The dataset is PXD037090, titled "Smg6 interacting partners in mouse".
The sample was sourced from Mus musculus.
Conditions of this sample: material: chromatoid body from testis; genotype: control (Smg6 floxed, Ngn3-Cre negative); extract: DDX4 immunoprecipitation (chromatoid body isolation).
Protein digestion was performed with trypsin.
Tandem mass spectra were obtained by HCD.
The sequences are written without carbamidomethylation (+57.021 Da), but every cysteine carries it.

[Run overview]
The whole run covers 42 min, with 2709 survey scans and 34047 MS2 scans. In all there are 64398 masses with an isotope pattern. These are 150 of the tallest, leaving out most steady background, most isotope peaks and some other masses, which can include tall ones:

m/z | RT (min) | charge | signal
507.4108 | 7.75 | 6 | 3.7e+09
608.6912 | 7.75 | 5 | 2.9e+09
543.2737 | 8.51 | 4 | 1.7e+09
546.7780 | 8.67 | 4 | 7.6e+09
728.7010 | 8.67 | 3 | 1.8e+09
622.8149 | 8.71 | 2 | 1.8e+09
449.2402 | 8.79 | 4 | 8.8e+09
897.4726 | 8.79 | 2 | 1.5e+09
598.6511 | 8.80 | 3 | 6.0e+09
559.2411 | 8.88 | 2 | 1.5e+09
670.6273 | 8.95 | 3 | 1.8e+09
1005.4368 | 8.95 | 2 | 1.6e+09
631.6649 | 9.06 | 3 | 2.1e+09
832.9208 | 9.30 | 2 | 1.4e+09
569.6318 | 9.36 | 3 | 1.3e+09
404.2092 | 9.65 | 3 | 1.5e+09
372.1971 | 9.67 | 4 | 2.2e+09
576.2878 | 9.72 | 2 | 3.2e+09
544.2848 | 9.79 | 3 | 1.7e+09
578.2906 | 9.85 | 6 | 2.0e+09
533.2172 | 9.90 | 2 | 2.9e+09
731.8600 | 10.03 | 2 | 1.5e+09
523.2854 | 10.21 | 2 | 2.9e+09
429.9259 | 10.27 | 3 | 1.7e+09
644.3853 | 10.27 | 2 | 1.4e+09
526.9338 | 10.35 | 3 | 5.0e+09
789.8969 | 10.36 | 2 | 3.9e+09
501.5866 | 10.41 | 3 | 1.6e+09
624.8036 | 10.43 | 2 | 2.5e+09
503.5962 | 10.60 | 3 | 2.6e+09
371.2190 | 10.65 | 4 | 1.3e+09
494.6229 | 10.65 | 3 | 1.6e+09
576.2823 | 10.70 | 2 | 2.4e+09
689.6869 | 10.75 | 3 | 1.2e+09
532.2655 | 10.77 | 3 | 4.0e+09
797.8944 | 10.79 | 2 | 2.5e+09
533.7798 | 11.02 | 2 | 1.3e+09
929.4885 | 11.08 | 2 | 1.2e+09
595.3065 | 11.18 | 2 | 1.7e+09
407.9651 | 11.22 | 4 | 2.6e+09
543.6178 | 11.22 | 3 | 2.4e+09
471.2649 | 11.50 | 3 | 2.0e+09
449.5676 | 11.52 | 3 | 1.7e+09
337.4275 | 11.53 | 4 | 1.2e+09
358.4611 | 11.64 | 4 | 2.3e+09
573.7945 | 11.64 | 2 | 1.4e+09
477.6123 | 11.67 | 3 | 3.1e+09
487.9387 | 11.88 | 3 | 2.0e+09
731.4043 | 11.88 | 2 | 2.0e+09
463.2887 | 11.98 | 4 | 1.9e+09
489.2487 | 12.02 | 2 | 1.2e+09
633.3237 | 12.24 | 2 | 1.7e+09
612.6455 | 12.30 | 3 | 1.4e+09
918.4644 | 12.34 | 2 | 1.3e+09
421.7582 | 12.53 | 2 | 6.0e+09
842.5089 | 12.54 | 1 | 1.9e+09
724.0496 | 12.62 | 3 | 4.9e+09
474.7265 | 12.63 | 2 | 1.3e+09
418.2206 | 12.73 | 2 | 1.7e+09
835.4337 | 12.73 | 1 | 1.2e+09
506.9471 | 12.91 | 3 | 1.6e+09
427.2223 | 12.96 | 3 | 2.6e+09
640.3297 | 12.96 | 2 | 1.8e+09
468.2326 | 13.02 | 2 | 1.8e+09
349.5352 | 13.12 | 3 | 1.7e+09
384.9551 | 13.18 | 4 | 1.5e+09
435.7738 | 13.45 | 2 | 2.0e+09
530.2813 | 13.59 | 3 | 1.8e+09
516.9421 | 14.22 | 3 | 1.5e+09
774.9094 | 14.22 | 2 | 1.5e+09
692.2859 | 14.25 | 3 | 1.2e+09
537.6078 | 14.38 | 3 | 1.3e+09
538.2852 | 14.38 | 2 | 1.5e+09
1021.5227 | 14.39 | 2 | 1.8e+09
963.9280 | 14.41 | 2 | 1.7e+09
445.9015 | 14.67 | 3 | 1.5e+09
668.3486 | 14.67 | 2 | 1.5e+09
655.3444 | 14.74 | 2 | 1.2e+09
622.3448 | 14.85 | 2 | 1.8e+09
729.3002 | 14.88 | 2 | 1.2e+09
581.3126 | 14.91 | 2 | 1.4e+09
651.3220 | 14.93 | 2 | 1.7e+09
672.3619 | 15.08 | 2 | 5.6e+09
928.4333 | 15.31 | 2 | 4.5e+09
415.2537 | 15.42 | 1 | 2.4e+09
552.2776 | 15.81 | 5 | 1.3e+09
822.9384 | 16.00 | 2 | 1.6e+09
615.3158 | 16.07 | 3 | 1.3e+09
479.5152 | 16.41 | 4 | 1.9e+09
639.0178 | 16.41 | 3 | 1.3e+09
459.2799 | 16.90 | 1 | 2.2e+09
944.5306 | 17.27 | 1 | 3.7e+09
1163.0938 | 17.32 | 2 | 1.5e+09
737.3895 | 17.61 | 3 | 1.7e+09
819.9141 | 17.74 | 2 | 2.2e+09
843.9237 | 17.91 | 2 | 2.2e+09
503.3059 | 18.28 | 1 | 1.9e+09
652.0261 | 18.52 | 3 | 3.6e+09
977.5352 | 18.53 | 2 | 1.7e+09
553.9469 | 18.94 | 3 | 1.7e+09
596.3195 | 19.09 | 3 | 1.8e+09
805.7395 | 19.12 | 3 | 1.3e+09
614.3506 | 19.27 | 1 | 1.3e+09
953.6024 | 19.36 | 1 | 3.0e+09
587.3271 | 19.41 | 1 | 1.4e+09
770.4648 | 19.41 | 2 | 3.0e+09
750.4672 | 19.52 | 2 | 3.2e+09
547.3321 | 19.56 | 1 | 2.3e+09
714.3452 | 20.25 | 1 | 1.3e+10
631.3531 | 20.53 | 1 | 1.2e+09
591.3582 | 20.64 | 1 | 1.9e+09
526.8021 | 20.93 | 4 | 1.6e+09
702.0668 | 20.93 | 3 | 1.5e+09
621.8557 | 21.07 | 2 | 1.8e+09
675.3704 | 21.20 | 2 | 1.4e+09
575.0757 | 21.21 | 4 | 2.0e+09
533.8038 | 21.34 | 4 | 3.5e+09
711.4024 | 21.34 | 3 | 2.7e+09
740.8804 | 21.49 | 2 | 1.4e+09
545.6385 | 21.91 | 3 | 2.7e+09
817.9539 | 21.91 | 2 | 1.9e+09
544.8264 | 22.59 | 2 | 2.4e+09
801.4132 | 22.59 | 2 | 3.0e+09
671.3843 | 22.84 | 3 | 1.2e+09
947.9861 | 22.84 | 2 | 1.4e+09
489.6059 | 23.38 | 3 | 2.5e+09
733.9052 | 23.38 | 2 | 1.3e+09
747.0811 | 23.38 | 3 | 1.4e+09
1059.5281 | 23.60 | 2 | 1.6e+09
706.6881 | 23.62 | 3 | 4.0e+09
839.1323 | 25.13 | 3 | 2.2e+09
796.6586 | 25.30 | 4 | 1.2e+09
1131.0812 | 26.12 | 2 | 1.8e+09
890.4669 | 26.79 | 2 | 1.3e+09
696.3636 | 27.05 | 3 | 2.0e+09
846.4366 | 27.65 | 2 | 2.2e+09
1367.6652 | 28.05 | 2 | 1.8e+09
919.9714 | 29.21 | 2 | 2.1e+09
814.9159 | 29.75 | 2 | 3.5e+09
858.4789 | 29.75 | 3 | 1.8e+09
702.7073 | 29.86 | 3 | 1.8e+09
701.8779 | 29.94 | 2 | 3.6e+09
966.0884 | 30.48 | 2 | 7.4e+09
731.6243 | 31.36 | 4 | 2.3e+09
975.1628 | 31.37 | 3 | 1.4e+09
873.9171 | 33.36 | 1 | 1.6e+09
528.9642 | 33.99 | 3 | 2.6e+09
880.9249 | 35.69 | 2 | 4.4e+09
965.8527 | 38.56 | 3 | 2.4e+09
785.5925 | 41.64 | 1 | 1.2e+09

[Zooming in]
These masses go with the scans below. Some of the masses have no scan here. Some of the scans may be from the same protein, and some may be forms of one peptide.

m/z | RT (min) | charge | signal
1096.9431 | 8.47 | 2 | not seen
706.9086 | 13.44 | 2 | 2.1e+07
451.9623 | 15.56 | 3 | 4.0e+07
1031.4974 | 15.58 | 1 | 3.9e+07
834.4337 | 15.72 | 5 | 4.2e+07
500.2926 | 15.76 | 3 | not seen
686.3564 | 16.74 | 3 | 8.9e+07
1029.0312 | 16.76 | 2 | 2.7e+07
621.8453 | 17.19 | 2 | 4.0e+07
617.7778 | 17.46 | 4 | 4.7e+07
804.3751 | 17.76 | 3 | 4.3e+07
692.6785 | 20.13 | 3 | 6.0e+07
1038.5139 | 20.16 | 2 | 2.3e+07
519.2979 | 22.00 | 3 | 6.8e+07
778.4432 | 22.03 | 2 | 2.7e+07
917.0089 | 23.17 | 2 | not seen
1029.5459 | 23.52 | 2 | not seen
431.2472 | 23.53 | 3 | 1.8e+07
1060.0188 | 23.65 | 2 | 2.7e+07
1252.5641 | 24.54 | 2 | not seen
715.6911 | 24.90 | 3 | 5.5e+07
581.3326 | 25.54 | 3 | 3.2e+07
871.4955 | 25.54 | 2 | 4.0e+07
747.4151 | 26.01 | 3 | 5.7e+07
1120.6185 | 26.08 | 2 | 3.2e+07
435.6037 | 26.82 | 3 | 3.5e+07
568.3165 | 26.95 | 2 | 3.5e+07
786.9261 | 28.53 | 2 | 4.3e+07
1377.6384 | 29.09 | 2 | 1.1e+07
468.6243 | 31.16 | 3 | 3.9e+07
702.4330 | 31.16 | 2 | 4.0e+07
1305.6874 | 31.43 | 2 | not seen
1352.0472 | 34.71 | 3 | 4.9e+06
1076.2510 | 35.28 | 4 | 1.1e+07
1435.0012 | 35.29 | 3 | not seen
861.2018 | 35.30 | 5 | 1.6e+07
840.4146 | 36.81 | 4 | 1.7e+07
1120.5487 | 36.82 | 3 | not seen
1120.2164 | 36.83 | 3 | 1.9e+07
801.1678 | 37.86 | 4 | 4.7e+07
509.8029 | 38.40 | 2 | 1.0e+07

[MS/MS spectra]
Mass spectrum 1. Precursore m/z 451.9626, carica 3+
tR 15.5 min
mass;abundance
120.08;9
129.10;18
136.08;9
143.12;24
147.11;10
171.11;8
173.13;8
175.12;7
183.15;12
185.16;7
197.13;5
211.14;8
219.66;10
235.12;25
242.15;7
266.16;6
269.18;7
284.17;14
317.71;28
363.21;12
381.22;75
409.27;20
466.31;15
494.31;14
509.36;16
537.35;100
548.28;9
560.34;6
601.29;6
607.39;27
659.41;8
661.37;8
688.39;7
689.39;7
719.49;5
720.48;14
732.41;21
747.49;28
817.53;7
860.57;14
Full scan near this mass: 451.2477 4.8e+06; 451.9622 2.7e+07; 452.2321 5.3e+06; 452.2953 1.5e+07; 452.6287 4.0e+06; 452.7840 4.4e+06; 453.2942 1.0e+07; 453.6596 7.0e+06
Hits:
1) IRPVAPLLIPHK (confidence 0.99)
Source protein: Steroid 17-alpha-hydroxylase/17,20 lyase (Cyp17a1, P27786)
Fragment matches:
y1	147.11
y2	284.17
y3	381.22
y4	494.31
y5	607.39
y6	720.48
y7	817.53
y7^2+	409.27
b4	466.31
b5	537.35
b5^2+	269.18
b6^2+	317.71
b7	747.49
b8	860.57
y1-18	129.10
y2-18	266.16
y3-18	363.21
b3-18^2+	175.12
a5	509.36
a7	719.49
VA-28 internal	143.12
VA internal	171.11
PL-28 internal	183.15
PV internal	197.13
PL internal	211.14
PH internal	235.12

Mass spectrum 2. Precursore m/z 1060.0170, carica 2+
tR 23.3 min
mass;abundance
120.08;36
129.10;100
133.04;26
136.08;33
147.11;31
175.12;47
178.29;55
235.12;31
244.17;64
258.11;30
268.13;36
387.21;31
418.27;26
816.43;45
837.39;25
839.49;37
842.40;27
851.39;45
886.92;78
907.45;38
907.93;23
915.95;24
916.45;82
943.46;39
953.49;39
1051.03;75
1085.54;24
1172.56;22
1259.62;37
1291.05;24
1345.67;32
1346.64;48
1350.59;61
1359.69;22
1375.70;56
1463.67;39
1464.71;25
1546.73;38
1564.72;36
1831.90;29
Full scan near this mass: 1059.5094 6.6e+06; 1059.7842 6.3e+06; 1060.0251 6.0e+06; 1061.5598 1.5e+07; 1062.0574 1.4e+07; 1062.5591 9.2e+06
Hits:
1) STFEEEGREVADITHALSK (confidence 0.90)
Source protein: Rab3 GTPase-activating protein catalytic subunit (Rab3gap1, Q80UJ7)
Fragment matches:
y1	147.11
y4	418.27
b12	1350.59
b13	1463.67
b14	1564.72
b15^2+	851.39
b16^2+	886.92
b17^2+	943.46
y1-18	129.10
b14-18	1546.73
b15-18^2+	842.40
precursor-18^2+	1051.03
immonium F	120.08

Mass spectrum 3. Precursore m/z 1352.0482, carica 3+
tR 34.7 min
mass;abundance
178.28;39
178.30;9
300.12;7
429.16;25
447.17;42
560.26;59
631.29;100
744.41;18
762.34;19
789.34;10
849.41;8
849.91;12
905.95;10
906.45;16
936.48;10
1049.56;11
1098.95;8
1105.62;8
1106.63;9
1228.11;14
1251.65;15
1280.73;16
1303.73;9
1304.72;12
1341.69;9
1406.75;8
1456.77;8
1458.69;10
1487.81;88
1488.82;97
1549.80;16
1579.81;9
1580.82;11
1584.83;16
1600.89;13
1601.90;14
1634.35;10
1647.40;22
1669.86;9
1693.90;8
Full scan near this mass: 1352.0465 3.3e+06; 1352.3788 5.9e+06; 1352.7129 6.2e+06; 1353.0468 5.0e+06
Hits:
1) (ac)-TSSEIAMPGEVKADPAALMASLQLLPSPTPNLEIKYTK (confidence 0.90)
Source protein: Retinal dehydrogenase 2 (Aldh1a2, Q62148)
Fragment matches:
y9	1105.62
y11	1303.73
y13	1487.81
y13^2+	744.41
y14	1600.89
b4	447.17
b5	560.26
b6	631.29
b7	762.34
b14	1458.69
b17^2+	849.41
b18^2+	905.95
b31^2+	1580.82
b3-18	300.12
b4-18	429.16
b17^2+ isotope	849.91
b18^2+ isotope	906.45
y9 isotope	1106.63
y13 isotope	1488.82
y14 isotope	1601.90

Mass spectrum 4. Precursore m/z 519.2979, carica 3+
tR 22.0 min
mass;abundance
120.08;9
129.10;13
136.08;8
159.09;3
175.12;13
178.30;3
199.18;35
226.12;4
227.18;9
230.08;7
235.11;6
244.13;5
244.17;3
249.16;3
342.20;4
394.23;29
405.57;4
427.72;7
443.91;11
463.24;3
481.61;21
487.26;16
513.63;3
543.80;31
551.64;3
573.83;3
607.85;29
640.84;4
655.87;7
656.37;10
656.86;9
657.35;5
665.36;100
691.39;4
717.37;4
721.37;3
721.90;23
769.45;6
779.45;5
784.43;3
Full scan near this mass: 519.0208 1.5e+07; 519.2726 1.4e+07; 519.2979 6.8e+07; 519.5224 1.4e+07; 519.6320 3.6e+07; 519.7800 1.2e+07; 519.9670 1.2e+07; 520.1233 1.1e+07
Hits:
1) LLDKLADLVERDR (confidence 0.99)
Source protein: Retinal dehydrogenase 2 (Aldh1a2, Q62148)
Fragment matches:
y1	175.12
y6^2+	394.23
y8^2+	487.26
y9^2+	543.80
y10^2+	607.85
y10^3+	405.57
y11^2+	665.36
y11^3+	443.91
y12^2+	721.90
y12^3+	481.61
b2	227.18
b3	342.20
b7	769.45
b12^2+	691.39
a2	199.18
precursor-17^3+	513.63
DK internal	244.13

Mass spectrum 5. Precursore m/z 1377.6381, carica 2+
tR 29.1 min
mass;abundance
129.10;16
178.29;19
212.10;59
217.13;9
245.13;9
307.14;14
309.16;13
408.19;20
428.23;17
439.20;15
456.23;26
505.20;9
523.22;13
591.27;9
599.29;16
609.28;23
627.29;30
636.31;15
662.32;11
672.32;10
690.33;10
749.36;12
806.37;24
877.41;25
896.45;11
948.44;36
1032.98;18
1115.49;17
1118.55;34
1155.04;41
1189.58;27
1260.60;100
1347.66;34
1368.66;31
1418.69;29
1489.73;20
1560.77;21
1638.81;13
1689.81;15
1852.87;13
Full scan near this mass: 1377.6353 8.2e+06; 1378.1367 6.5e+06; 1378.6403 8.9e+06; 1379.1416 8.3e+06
Hits:
1) SFPNPFPDYEAAASAAGLAAGSAEETGR (confidence 0.99)
Source protein: LanC-like protein 2 (Lancl2, Q9JJK2)
Fragment matches:
y5	591.27
y6	662.32
y8	806.37
y9	877.41
y10	948.44
y12	1118.55
y13	1189.58
y15	1347.66
y16	1418.69
y17	1489.73
y18	1560.77
y19	1689.81
y20	1852.87
y22^2+	1032.98
y24^2+	1155.04
b6	690.33
b6-18	672.32
PN internal	212.10
FP-28 internal	217.13
FP internal	245.13
PNP internal	309.16
FPNP internal	456.23
PDYE internal	505.20
FPDY internal	523.22

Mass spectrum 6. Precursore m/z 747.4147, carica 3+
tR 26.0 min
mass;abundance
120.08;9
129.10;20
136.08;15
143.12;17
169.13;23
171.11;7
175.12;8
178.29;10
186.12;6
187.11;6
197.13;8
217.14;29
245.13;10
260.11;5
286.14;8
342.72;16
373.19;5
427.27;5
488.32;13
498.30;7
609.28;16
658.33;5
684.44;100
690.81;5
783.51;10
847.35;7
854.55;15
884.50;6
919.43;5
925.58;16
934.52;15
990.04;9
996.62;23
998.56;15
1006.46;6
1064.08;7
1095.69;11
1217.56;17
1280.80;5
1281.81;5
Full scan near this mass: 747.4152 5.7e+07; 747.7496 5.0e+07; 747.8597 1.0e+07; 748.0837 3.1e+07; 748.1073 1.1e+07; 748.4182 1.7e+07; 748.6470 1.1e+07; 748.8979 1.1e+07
Hits:
1) IMQTDEEIGKVAAAVPVIISR (confidence 0.99)
Source protein: Dr1-associated corepressor (Drap1, Q9D6N5)
Fragment matches:
y1	175.12
y4	488.32
y6	684.44
y6^2+	342.72
y7	783.51
y8	854.55
y9	925.58
y10	996.62
y11	1095.69
y13	1280.80
y18^2+	934.52
y19^2+	998.56
y20^2+	1064.08
b2	245.13
b3	373.19
b7	847.35
b12^2+	658.33
b19^2+	990.04
a2	217.14
VP-28 internal	169.13
GK internal	186.12
VP internal	197.13
MQ internal	260.11
y13 isotope	1281.81
Probable second peptide in the scan: GLDVEDVKFVINYDYPNSSEDYIHR (4+), giving b2 171.11, b3 286.14, y7 919.43, y8 1006.46, y10 1217.56

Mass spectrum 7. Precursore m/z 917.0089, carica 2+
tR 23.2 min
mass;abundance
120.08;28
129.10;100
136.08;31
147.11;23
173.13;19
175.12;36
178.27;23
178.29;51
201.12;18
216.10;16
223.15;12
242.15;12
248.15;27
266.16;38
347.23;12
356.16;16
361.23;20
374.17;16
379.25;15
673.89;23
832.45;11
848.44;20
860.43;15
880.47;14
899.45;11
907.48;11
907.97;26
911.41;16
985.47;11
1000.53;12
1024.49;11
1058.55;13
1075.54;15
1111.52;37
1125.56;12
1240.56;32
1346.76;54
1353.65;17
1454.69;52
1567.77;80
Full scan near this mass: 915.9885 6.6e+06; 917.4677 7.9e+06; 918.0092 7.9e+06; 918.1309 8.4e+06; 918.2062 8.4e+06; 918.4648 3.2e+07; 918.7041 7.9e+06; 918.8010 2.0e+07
Hits:
1) SATNLPQLKELYQLSK (confidence 0.90)
Source protein: DNA ligase 3 (Lig3, P97386)
Fragment matches:
y1	147.11
y3	347.23
y7	880.47
y11	1346.76
y11^2+	673.89
b4	374.17
y1-18	129.10
b4-18	356.16
immonium Y	136.08

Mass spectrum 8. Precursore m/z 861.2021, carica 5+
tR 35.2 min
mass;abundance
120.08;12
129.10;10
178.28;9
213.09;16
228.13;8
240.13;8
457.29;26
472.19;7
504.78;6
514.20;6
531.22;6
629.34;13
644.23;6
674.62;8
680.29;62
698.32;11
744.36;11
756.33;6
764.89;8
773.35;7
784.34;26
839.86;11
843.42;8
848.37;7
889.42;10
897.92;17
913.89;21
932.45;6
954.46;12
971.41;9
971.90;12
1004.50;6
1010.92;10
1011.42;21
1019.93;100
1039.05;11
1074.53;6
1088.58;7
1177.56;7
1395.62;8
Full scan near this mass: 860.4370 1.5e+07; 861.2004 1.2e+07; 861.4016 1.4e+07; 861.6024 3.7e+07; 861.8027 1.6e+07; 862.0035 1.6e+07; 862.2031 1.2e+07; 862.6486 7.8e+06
Hits:
1) QCIELEQQFDFLKDLVASVPDMQGDGEDNHVDGDKGPR (confidence 0.90)
Source protein: Dr1-associated corepressor (Drap1, Q9D6N5)
Fragment matches:
y4	457.29
y6	629.34
y7	744.36
y8	843.42
y13	1395.62
y13^2+	698.32
y15^2+	784.34
y16^2+	848.37
y17^2+	913.89
y18^2+	971.41
y19^2+	1019.93
y19^3+	680.29
b4	531.22
b6	773.35
b14^2+	897.92
b15^2+	954.46
y16-17^2+	839.86
y19-18^2+	1010.92
b4-17	514.20
b18-17^2+	1074.53
PD internal	213.09
PDMQ internal	472.19
PDMQGD internal	644.23
immonium F	120.08
y18^2+ isotope	971.90
y19-18^2+ isotope	1011.42

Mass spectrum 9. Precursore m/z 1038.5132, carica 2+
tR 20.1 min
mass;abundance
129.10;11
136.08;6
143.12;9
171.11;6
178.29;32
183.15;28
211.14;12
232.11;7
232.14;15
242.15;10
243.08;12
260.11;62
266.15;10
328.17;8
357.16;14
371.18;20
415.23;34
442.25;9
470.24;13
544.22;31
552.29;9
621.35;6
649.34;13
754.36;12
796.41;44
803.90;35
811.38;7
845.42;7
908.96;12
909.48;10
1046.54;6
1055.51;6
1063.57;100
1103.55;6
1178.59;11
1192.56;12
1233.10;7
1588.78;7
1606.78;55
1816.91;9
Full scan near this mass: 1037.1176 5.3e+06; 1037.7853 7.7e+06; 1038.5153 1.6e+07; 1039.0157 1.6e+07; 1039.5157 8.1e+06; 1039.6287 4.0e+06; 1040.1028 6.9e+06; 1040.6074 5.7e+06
Hits:
1) VCPLPTTEDPGLPFHPNGK (confidence 0.99)
Source protein: LanC-like protein 2 (Lancl2, Q9JJK2)
Fragment matches:
y4	415.23
y5	552.29
y7	796.41
y10	1063.57
y11	1178.59
y15	1606.78
y15^2+	803.90
y17	1816.91
y17^2+	908.96
b2	260.11
b3	357.16
b4	470.24
y1-18	129.10
y10-17	1046.54
y15-18	1588.78
a2	232.11
a4	442.25
GL-28 internal	143.12
GL internal	171.11
PL-28 internal	183.15
PL internal	211.14
CPL internal	371.18
PTTED internal	544.22
PGLPFH internal	649.34

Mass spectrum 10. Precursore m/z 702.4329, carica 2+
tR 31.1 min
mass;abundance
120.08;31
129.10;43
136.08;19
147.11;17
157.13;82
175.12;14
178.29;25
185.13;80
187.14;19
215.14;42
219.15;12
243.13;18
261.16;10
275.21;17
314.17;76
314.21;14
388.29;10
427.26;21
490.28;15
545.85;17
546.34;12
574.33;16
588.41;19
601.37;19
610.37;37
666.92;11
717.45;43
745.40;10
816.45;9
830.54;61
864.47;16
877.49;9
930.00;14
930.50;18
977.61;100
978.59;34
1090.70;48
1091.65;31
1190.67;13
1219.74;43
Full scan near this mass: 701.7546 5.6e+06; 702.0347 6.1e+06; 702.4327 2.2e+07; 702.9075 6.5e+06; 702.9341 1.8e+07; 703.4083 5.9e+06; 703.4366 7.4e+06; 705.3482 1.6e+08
Hits:
1) ALELFLESLLKK (confidence 0.90)
Source protein: Dr1-associated corepressor (Drap1, Q9D6N5)
Fragment matches:
y1	147.11
y2	275.21
y3	388.29
y5	588.41
y6	717.45
y7	830.54
y8	977.61
y9	1090.70
y9^2+	545.85
y10	1219.74
y10^2+	610.37
y11^2+	666.92
b2	185.13
b3	314.17
b4	427.26
b5	574.33
b7	816.45
y1-18	129.10
y10-18^2+	601.37
a2	157.13
LE-28 internal	215.14
LE internal	243.13
LF internal	261.16
SLL internal	314.21
immonium F	120.08

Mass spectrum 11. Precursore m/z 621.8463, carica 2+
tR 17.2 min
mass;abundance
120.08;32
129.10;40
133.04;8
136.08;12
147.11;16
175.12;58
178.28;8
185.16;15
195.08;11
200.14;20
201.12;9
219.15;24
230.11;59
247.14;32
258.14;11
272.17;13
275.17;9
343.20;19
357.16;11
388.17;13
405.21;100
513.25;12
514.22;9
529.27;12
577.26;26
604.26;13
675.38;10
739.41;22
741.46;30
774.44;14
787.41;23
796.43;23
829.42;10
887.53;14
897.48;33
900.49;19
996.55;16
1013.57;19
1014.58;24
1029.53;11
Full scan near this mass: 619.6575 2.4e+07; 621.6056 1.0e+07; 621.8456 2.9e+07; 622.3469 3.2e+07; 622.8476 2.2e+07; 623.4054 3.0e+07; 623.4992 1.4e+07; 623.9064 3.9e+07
Hits:
1) TQIIHDFLQK (confidence 0.99)
Source protein: DNA ligase 3 (Lig3, P97386)
Fragment matches:
y1	147.11
y2	275.17
y6	787.41
y7	900.49
y8	1013.57
b2	230.11
b3	343.20
y1-18	129.10
y2-17	258.14
y8-17	996.55
IHDF internal	513.25
immonium F	120.08
y8 isotope	1014.58

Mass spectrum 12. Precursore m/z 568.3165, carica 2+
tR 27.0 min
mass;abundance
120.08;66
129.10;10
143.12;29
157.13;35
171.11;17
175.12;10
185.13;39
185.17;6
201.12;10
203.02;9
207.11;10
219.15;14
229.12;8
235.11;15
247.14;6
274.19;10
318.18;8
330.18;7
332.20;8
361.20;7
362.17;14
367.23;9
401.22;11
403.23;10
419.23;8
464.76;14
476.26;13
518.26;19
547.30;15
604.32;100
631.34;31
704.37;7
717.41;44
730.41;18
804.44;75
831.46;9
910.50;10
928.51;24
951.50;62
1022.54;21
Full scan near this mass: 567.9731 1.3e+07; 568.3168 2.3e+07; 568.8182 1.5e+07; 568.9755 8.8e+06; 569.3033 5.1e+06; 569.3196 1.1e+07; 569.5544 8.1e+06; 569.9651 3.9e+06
Hits:
1) LAFSLGSVWR (confidence 0.99)
Source protein: Retinal dehydrogenase 2 (Aldh1a2, Q62148)
Fragment matches:
y1	175.12
y2	361.20
y4	547.30
y5	604.32
y6	717.41
y7	804.44
y8	951.50
y8^2+	476.26
y9	1022.54
b2	185.13
b3	332.20
b4	419.23
b4-18	401.22
a2	157.13
LG-28 internal	143.12
LG internal	171.11
SL internal	201.12
FS-28 internal	207.11
FS internal	235.11
immonium F	120.08

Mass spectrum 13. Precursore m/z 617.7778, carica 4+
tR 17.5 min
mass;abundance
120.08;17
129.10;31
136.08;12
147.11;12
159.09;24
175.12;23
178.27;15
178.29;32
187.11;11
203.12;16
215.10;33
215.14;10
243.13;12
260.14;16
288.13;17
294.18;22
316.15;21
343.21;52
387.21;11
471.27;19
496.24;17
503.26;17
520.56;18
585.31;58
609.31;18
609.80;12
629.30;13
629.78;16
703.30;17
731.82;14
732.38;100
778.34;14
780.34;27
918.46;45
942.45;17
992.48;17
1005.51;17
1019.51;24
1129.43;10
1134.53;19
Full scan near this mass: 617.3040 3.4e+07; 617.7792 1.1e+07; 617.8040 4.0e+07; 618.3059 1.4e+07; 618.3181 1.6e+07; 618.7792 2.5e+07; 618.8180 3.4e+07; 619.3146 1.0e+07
Hits:
1) CIVHSPTNPGFMTCSDDFRAR (confidence 0.90)
Source protein: Cleavage stimulation factor subunit 1 (Cstf1, Q99LC2)
Fragment matches:
y1	175.12
y10^2+	629.78
y11^2+	703.30
y12^2+	731.82
y13^2+	780.34
y13^3+	520.56
immonium F	120.08

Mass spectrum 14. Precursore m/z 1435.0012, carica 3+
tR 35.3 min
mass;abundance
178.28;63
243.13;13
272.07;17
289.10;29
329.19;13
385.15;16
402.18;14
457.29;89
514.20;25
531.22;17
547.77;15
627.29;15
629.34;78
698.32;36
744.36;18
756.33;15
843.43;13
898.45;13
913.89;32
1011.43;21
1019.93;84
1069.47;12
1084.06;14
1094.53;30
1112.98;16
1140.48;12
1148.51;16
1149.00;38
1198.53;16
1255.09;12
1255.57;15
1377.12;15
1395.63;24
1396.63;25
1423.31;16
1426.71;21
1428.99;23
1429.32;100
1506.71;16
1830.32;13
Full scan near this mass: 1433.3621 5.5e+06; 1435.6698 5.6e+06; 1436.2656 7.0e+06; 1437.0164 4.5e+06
Hits:
1) QCIELEQQFDFLKDLVASVPDMQGDGEDNHVDGDKGPR picked at isotope +1 (confidence 0.80)
Source protein: Dr1-associated corepressor (Drap1, Q9D6N5), if the peptide is right
Fragment matches:
y3	329.19
y4	457.29
y6	629.34
y7	744.36
y8	843.43
y10	1094.53
y10^2+	547.77
y13	1395.63
y13^2+	698.32
y17^2+	913.89
y19^2+	1019.93
y20^2+	1069.47
y21^2+	1112.98
b2	289.10
b3	402.18
b4	531.22
b2-17	272.07
b3-17	385.15
b4-17	514.20
b5-17	627.29
precursor-17^3+	1428.99
IE internal	243.13
y13 isotope	1396.63
precursor-17^3+ isotope	1429.32

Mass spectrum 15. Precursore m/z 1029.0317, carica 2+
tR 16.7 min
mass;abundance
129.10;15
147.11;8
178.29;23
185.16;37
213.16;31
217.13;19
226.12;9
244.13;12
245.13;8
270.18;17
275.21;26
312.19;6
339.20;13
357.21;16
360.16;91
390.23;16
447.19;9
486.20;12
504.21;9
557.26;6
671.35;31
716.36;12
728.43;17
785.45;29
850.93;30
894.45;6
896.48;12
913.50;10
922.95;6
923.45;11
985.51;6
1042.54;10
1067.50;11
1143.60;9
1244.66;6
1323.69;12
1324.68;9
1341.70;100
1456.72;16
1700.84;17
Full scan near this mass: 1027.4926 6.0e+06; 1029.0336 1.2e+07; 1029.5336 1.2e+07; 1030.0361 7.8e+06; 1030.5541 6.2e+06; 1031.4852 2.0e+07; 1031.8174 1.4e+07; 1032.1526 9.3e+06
Hits:
1) IVGSPFDPTTEQGPQIDKK (confidence 0.99)
Source protein: Retinal dehydrogenase 2 (Aldh1a2, Q62148)
Fragment matches:
y1	147.11
y2	275.21
y3	390.23
y6	728.43
y7	785.45
y8	913.50
y10	1143.60
y11	1244.66
y12	1341.70
y12^2+	671.35
y13	1456.72
y15	1700.84
y15^2+	850.93
y16^2+	894.45
y17^2+	922.95
b2	213.16
b3	270.18
b4	357.21
b7	716.36
y1-18	129.10
y8-17	896.48
y12-18	1323.69
y12-17	1324.68
b4-18	339.20
a2	185.16
PF-28 internal	217.13
PQ internal	226.12
DK internal	244.13
PF internal	245.13
PFD internal	360.16
SPFD internal	447.19
y17^2+ isotope	923.45

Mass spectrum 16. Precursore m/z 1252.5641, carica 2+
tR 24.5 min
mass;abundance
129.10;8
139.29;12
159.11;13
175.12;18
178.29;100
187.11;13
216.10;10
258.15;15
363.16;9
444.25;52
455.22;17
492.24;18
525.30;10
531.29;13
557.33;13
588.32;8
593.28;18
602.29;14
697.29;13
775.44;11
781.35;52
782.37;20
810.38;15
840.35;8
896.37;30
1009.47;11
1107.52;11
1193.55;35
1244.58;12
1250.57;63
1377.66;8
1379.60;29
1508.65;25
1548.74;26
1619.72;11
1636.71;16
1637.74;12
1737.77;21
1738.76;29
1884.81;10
Hits:
1) SVASQFFTQEEGPSIDGMTTSER (confidence 0.99)
Source protein: Symplekin (Sympk, Q80X82)
Fragment matches:
y1	175.12
y4	492.24
y5	593.28
y7	781.35
y8	896.37
y9	1009.47
y11	1193.55
y12	1250.57
y13	1379.60
y14	1508.65
y15	1636.71
y16	1737.77
y17	1884.81
b2	187.11
b3	258.15
b5-18	455.22
b6-18	602.29
b10-18	1107.52
a2	159.11
SQ internal	216.10
SQF internal	363.16
y16 isotope	1738.76

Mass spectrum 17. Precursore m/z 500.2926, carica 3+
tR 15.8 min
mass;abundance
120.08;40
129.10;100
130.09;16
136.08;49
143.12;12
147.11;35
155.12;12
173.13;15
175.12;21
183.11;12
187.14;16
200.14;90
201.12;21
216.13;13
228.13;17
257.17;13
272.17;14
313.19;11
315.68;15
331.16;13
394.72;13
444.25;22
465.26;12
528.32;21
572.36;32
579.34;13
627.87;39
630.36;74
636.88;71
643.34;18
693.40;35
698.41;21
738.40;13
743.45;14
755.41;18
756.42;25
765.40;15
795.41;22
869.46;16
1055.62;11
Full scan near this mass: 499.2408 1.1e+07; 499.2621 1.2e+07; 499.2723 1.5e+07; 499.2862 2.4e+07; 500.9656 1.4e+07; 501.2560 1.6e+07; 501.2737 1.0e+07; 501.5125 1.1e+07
Hits:
1) ISKDPSKIPSWLK (confidence 0.99)
Source protein: DNA ligase 3 (Lig3, P97386)
Fragment matches:
y1	147.11
y5	630.36
y5^2+	315.68
y6	743.45
y9	1055.62
y9^2+	528.32
y12^2+	693.40
b2	201.12
b4	444.25
b7	756.42
y1-18	129.10
y1-17	130.09
b2-18	183.11
a2	173.13
PSK internal	313.19
SKD internal	331.16

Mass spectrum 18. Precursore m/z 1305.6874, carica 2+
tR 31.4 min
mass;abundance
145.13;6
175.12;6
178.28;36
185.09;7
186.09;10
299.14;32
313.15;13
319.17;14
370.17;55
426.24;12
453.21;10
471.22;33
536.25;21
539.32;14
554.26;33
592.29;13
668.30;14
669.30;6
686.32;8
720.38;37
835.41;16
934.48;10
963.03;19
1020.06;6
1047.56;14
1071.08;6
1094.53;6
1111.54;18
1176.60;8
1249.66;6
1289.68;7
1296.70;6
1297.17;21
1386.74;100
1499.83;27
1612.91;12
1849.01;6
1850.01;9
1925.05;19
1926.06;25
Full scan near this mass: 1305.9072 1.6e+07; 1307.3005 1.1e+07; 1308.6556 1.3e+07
Hits:
1) (ac)-AANATTNPSQLLPLELVDKCIGSR (confidence 0.99)
Source protein: U6 snRNA-associated Sm-like protein LSm5 (Lsm5, P62322)
Fragment matches:
y1	175.12
y3	319.17
y5	592.29
y6	720.38
y7	835.41
y8	934.48
y9	1047.56
y10	1176.60
y11	1289.68
y12	1386.74
y13	1499.83
y14	1612.91
y17	1925.05
y17^2+	963.03
y18^2+	1020.06
b2	185.09
b3	299.14
b4	370.17
b5	471.22
b7	686.32
b11	1111.54
b5-18	453.21
b6-18	554.26
b7-18	668.30
precursor-17^2+	1297.17
AN internal	186.09
TNP internal	313.15
PSQL internal	426.24
PSQLL internal	539.32
y17 isotope	1926.06

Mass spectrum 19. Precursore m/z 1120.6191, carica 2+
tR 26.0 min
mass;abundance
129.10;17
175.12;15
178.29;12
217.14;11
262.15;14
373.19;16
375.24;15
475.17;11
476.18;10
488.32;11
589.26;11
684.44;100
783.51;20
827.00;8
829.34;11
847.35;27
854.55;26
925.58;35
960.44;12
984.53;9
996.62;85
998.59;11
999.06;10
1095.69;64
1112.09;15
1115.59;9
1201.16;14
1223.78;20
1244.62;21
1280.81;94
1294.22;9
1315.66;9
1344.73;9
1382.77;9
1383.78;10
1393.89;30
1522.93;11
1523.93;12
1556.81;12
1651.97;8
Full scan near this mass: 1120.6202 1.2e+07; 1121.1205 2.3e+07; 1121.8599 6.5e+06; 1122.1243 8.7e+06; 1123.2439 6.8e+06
The same neutral mass as scan 6, at another charge and at about the same time. The peaks in common include scan 6's y4, y6, y7, y8, y9, y10, y11 and y13.
Hits:
1) IMQTDEEIGKVAAAVPVIISR (confidence 0.99)
Source protein: Dr1-associated corepressor (Drap1, Q9D6N5)
Fragment matches:
y1	175.12
y2	262.15
y3	375.24
y4	488.32
y6	684.44
y7	783.51
y8	854.55
y9	925.58
y10	996.62
y11	1095.69
y12	1223.78
y13	1280.81
y14	1393.89
y15	1522.93
y16	1651.97
b3	373.19
b5	589.26
b7	847.35
b8	960.44
b11	1244.62
b12	1315.66
b15	1556.81
b7-18	829.34
a2	217.14
TDEE internal	475.17
MQTD internal	476.18
y15 isotope	1523.93

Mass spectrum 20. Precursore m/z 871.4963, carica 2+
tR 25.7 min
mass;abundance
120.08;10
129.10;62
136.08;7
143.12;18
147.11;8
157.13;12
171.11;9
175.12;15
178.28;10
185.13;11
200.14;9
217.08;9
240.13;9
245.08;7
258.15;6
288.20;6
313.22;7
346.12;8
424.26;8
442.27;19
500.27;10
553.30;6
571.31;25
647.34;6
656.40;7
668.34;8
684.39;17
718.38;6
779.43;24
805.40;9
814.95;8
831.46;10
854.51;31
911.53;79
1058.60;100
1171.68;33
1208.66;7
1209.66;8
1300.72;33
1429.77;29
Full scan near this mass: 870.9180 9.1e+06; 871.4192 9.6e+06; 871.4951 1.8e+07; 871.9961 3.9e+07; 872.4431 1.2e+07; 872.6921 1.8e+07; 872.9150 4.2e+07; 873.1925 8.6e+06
Hits:
1) IAKEEIFGPVQEILR (confidence 0.99)
Source protein: Retinal dehydrogenase 2 (Aldh1a2, Q62148)
Fragment matches:
y1	175.12
y2	288.20
y7	854.51
y8	911.53
y9	1058.60
y10	1171.68
y11	1300.72
y12	1429.77
y13^2+	779.43
y14^2+	814.95
b2	185.13
b3	313.22
b4	442.27
b5	571.31
b6	684.39
b7	831.46
b4-18	424.26
b5-18	553.30
a2	157.13
a6	656.40
AK internal	200.14
KE-18 internal	240.13
KE internal	258.15
KEEI internal	500.27
immonium F	120.08

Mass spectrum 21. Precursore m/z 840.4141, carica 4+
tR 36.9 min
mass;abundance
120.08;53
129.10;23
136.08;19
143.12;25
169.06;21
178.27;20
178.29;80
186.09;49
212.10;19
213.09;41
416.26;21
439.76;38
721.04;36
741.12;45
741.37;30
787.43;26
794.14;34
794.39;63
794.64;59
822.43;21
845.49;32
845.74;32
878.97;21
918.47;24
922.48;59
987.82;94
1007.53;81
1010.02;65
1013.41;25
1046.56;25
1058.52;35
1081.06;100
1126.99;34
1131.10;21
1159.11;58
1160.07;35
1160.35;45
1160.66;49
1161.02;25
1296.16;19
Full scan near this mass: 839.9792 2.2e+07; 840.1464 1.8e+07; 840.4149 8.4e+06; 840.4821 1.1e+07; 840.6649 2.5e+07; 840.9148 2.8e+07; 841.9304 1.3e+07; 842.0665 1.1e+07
Hits:
1) ANPDPNCCLGVFGLSLYTTERDLREVFSK (confidence 0.90)
Source protein: Transformer-2 protein homolog beta (Tra2b, P62996)
Fragment matches:
y7^2+	439.76
y13^2+	822.43
y14^2+	878.97
y15^2+	922.48
y17^2+	1007.53
y18^2+	1081.06
y18^3+	721.04
y20^2+	1159.11
y25^3+	987.82
y27^3+	1058.52
y27^4+	794.14
b2	186.09
y1-18	129.10
b2-17	169.06
NP internal	212.10
PD internal	213.09
immonium F	120.08
immonium Y	136.08
y27^4+ isotope	794.39
y27^4+ 2nd isotope	794.64

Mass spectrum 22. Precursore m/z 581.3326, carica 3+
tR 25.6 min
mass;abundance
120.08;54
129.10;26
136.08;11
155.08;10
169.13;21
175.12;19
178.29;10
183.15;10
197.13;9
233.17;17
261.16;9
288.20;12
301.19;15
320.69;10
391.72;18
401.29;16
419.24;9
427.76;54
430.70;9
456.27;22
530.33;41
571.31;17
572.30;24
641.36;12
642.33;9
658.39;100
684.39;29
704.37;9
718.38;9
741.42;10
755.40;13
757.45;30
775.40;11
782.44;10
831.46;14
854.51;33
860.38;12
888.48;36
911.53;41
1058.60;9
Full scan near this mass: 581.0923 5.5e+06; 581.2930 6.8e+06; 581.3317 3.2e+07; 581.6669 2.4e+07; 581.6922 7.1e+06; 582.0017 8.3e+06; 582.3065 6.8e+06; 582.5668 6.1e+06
Same neutral mass as scan 20, at another charge and at about the same time. Recurring here: that scan's b5, b6, b7, y1, y2, y7, y8 and y9.
Hits:
1) IAKEEIFGPVQEILR (confidence 0.99)
Source protein: Retinal dehydrogenase 2 (Aldh1a2, Q62148)
Fragment matches:
y1	175.12
y2	288.20
y3	401.29
y4	530.33
y5	658.39
y6	757.45
y7	854.51
y7^2+	427.76
y8	911.53
y8^2+	456.27
y9	1058.60
b5	571.31
b6	684.39
b7	831.46
b8	888.48
y5-17	641.36
y5-18^2+	320.69
y7-17^2+	419.24
GP internal	155.08
PV-28 internal	169.13
PV internal	197.13
IF-28 internal	233.17
IF internal	261.16
immonium F	120.08

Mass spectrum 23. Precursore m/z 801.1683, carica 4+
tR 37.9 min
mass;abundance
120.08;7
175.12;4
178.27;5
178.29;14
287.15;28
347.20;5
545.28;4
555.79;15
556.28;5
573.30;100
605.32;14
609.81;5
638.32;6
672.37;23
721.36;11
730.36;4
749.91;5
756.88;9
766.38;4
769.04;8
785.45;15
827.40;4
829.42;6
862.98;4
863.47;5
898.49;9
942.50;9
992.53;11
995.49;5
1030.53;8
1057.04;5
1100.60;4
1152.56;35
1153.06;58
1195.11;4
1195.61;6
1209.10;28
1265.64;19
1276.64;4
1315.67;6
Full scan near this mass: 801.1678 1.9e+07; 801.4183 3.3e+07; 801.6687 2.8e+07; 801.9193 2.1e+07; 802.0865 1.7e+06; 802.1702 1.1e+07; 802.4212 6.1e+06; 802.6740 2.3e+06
Hits:
1) IPDRPYSLFEGMAGAVHFLSDILVPETAR (confidence 0.99)
Source protein: LanC-like protein 2 (Lancl2, Q9JJK2)
Fragment matches:
y1	175.12
y3	347.20
y5	573.30
y5^2+	287.15
y6	672.37
y7	785.45
y10	1100.60
y17^2+	898.49
y19^2+	992.53
y20^2+	1057.04
b7	829.42
b8	942.50
b9^2+	545.28
b10^2+	609.81
b11^2+	638.32
b20^3+	730.36
b21^2+	1152.56
b22^2+	1209.10
b23^2+	1265.64
y5-17	556.28
immonium F	120.08
b21^2+ isotope	1153.06

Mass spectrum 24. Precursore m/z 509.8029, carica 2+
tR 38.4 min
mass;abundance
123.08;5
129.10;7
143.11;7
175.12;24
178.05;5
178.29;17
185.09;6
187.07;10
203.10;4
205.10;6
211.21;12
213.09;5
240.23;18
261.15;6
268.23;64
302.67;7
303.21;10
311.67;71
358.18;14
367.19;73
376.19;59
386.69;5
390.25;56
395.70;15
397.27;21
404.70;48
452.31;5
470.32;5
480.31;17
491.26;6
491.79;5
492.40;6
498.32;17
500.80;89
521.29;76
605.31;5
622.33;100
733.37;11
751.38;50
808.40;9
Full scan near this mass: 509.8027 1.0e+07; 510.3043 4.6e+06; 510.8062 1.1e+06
Hits:
1) (myr)-GETMSKR (confidence 0.90)
Source protein: LanC-like protein 2 (Lancl2, Q9JJK2)
Fragment matches:
y1	175.12
y2	303.21
y3	390.25
y4	521.29
y4^2+	261.15
y5	622.33
y5^2+	311.67
y6	751.38
y6^2+	376.19
b1	268.23
b2	397.27
b3	498.32
y5-17	605.31
y5-18^2+	302.67
y6-18	733.37
y6-18^2+	367.19
b3-18	480.31
a1	240.23
a3	470.32
precursor-18^2+	500.80

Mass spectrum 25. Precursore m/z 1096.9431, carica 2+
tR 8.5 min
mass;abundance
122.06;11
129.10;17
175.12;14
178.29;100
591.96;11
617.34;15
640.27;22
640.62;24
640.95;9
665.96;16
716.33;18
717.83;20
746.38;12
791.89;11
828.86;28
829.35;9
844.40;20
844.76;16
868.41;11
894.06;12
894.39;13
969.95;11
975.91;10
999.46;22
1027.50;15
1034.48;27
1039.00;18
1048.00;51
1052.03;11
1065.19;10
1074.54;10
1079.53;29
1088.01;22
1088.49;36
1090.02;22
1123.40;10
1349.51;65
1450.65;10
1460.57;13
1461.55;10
Hits:
1) GADSGSQLQPESHCCSQCGK (confidence 0.60)
Source protein: Zinc finger protein 646 (Zfp646, Q6NV66), if the peptide is right
Fragment matches:
y9	1123.40
y11	1349.51
b8	716.33
y1-18	129.10

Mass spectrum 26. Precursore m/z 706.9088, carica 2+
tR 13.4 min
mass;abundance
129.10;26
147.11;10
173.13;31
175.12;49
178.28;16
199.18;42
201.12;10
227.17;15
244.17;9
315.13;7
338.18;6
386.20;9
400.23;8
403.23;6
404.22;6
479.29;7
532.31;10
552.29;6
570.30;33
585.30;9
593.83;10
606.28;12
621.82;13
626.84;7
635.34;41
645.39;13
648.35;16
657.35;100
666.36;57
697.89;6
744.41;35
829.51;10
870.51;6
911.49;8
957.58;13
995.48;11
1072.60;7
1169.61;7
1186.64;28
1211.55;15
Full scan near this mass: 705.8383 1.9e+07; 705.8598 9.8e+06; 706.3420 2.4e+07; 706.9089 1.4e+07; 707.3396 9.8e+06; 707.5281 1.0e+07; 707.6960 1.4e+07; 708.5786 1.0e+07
Hits:
1) IINDGAAILKQEK (confidence 0.99)
Source protein: Serine/threonine-protein phosphatase 2B catalytic subunit gamma isoform (Ppp3cc, P48455)
Fragment matches:
y1	147.11
y4	532.31
y5	645.39
y7	829.51
y9	957.58
y9^2+	479.29
y10	1072.60
y11	1186.64
y11^2+	593.83
b2	227.17
y1-18	129.10
y3-18	386.20
y11-17	1169.61
a2	199.18
DGAA internal	315.13

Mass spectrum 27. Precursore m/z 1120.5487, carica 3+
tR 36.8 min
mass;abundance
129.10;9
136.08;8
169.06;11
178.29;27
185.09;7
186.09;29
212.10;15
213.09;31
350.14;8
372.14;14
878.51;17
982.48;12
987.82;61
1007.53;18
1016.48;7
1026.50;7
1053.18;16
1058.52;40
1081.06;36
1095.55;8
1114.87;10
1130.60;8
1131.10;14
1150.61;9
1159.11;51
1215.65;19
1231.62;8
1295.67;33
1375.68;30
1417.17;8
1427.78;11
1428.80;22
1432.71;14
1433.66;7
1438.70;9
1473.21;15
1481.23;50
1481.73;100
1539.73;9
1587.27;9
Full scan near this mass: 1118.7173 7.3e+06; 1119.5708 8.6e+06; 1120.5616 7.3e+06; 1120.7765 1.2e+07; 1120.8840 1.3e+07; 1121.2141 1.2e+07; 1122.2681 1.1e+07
Hits:
1) ANPDPNCCLGVFGLSLYTTERDLREVFSK picked at isotope +1 (confidence 0.90)
Source protein: Transformer-2 protein homolog beta (Tra2b, P62996)
Fragment matches:
y7	878.51
y17^2+	1007.53
y18^2+	1081.06
y19^2+	1130.60
y20^2+	1159.11
y21^2+	1215.65
y22^2+	1295.67
y24^2+	1432.71
y25^2+	1481.23
y27^2+	1587.27
y27^3+	1058.52
b2	186.09
y1-18	129.10
y20-17^2+	1150.61
b2-17	169.06
PD-28 internal	185.09
NP internal	212.10
PD internal	213.09
PNC internal	372.14
immonium Y	136.08
y19^2+ isotope	1131.10
y25^2+ isotope	1481.73

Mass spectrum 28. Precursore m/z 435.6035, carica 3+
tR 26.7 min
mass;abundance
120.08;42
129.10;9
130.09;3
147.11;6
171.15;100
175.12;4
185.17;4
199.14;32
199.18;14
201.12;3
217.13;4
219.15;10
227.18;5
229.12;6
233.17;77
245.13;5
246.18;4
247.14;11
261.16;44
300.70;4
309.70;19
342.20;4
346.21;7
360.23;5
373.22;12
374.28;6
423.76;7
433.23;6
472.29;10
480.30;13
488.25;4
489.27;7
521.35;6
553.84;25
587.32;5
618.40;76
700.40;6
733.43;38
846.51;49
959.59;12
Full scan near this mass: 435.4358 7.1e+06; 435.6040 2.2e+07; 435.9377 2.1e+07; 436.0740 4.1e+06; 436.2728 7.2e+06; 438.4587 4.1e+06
Hits:
1) VVFLIDPFKVK (confidence 0.99)
Source protein: Steroid 17-alpha-hydroxylase/17,20 lyase (Cyp17a1, P27786)
Fragment matches:
y1	147.11
y2	246.18
y3	374.28
y4	521.35
y5	618.40
y5^2+	309.70
y6	733.43
y7	846.51
y7^2+	423.76
y8	959.59
y8^2+	480.30
y9^2+	553.84
b2	199.14
b3	346.21
y1-18	129.10
y1-17	130.09
a2	171.15
LI-28 internal	199.18
ID-28 internal	201.12
PF-28 internal	217.13
VF-28 internal	219.15
LI internal	227.18
ID internal	229.12
FL-28 internal	233.17
PF internal	245.13
VF internal	247.14
FL internal	261.16
LID internal	342.20
VFL internal	360.23
PFK internal	373.22
PFKV internal	472.29
DPFK internal	488.25
FLID internal	489.27
immonium F	120.08

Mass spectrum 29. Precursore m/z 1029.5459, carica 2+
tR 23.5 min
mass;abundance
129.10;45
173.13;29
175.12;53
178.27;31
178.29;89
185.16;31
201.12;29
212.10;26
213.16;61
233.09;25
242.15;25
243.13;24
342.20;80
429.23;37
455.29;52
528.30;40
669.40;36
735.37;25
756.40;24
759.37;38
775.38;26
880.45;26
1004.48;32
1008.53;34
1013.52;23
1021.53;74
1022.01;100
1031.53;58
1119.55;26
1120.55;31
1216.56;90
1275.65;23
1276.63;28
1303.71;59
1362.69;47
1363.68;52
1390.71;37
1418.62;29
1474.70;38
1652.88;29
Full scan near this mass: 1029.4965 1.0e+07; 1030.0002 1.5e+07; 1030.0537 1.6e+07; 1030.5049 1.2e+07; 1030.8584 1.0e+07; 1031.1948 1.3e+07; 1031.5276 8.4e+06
Hits:
1) VLELIQSGVAEGAKLECGGK (confidence 0.90)
Source protein: Retinal dehydrogenase 2 (Aldh1a2, Q62148)
Fragment matches:
y11	1119.55
y13	1275.65
y14	1362.69
b2	213.16
b3	342.20
b4	455.29
y1-18	129.10
a2	185.16
Probable second peptide in the scan: AGLAGTREPQFVYPNILGR (2+), giving y1 175.12, b3 242.15, y6 669.40, b8 756.40, y11 1303.71, b13 1390.71

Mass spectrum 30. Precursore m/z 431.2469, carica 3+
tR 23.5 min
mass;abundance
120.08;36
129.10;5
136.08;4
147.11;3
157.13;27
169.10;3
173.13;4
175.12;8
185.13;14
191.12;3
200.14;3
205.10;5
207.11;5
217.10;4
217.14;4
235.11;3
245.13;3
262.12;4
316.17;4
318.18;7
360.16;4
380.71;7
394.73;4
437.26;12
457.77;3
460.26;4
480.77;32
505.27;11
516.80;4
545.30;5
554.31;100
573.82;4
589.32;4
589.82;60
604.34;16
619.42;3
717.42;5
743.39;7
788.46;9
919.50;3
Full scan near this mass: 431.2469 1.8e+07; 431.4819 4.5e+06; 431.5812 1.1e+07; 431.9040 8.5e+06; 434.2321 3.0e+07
Relative to scan 12, this peptide measures about 156.10 Da heavier. Shared peaks include that scan's b2 and y1. Shifted by that mass, divided by the ion's charge: that scan's y8^2+ to 554.31 (y9^2+ here).
Hits:
1) LAFSLGSVWRR (confidence 0.99)
Source protein: Retinal dehydrogenase 2 (Aldh1a2, Q62148)
Fragment matches:
y1	175.12
y6^2+	380.71
y7^2+	437.26
y8^2+	480.77
y9^2+	554.31
y10^2+	589.82
b2	185.13
y6-17	743.39
y9-18^2+	545.30
a2	157.13
FS-28 internal	207.11
FS-18 internal	217.10
FS internal	235.11
immonium F	120.08

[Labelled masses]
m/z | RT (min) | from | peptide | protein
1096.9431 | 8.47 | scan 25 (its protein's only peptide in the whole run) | GADSGSQLQPESHCCSQCGK (uncertain) | Zfp646, if the peptide is right (rests on one peptide)
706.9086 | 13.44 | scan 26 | IINDGAAILKQEK | Ppp3cc
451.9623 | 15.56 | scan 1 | IRPVAPLLIPHK | Cyp17a1
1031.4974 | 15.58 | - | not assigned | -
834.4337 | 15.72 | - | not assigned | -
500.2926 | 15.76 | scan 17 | ISKDPSKIPSWLK | Lig3
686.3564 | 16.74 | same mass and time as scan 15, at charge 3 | IVGSPFDPTTEQGPQIDKK | Aldh1a2
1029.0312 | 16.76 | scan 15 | IVGSPFDPTTEQGPQIDKK | Aldh1a2
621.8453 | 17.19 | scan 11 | TQIIHDFLQK | Lig3
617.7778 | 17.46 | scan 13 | CIVHSPTNPGFMTCSDDFRAR | Cstf1
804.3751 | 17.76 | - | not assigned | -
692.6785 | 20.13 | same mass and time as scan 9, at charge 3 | VCPLPTTEDPGLPFHPNGK | Lancl2
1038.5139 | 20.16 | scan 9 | VCPLPTTEDPGLPFHPNGK | Lancl2
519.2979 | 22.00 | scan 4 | LLDKLADLVERDR | Aldh1a2
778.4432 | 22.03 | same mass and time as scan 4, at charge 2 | LLDKLADLVERDR | Aldh1a2
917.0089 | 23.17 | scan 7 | SATNLPQLKELYQLSK | Lig3
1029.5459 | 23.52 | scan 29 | VLELIQSGVAEGAKLECGGK | Aldh1a2
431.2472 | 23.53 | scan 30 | LAFSLGSVWRR | Aldh1a2
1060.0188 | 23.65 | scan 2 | STFEEEGREVADITHALSK | Rab3gap1
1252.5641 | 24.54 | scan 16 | SVASQFFTQEEGPSIDGMTTSER | Sympk
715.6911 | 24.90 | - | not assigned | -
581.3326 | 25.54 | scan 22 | IAKEEIFGPVQEILR | Aldh1a2
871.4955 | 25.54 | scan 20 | IAKEEIFGPVQEILR | Aldh1a2
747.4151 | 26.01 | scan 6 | IMQTDEEIGKVAAAVPVIISR | Drap1
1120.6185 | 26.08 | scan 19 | IMQTDEEIGKVAAAVPVIISR | Drap1
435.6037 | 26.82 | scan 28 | VVFLIDPFKVK | Cyp17a1
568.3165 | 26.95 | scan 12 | LAFSLGSVWR | Aldh1a2
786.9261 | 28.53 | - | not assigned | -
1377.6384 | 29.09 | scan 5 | SFPNPFPDYEAAASAAGLAAGSAEETGR | Lancl2
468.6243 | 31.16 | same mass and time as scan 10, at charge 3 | ALELFLESLLKK | Drap1
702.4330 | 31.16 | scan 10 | ALELFLESLLKK | Drap1
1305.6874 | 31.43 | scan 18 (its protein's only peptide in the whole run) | (ac)-AANATTNPSQLLPLELVDKCIGSR | Lsm5 (rests on one peptide)
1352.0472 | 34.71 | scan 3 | (ac)-TSSEIAMPGEVKADPAALMASLQLLPSPTPNLEIKYTK | Aldh1a2
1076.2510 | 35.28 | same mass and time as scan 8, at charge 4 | QCIELEQQFDFLKDLVASVPDMQGDGEDNHVDGDKGPR | Drap1
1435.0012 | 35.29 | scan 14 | QCIELEQQFDFLKDLVASVPDMQGDGEDNHVDGDKGPR picked at isotope +1 (uncertain) | Drap1, if the peptide is right
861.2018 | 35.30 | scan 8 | QCIELEQQFDFLKDLVASVPDMQGDGEDNHVDGDKGPR | Drap1
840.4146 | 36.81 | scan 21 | ANPDPNCCLGVFGLSLYTTERDLREVFSK | Tra2b
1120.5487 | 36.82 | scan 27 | ANPDPNCCLGVFGLSLYTTERDLREVFSK picked at isotope +1 | Tra2b
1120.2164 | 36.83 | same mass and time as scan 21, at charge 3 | ANPDPNCCLGVFGLSLYTTERDLREVFSK | Tra2b
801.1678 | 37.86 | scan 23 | IPDRPYSLFEGMAGAVHFLSDILVPETAR | Lancl2
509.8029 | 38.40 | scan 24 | (myr)-GETMSKR | Lancl2

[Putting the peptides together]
- Scans 1 and 28: 2 peptides of Steroid 17-alpha-hydroxylase/17,20 lyase (Cyp17a1, P27786). These scans cover residues 362-373 and 481-491 of its 507 residues.
- Scans 3, 4, 12, 15, 20, 22, 29 and 30: 7 peptides of Retinal dehydrogenase 2 (Aldh1a2, Q62148). These scans cover residues 2-39, 86-96, 105-117, 348-366, 371-390 and 413-427 of its 518 residues.
- Scans 5, 9, 23 and 24: 4 peptides of LanC-like protein 2 (Lancl2, Q9JJK2). These scans cover residues 2-8, 22-68 and 410-438 of its 450 residues.
- Scans 6, 8, 10 and 19: 3 peptides of Dr1-associated corepressor (Drap1, Q9D6N5). These scans cover residues 20-52 and 72-109 of its 205 residues. Scan 14 may belong here too.
- Scans 7, 11 and 17: 3 peptides of DNA ligase 3 (Lig3, P97386). These scans cover residues 285-294, 755-767 and 823-838 of its 1015 residues.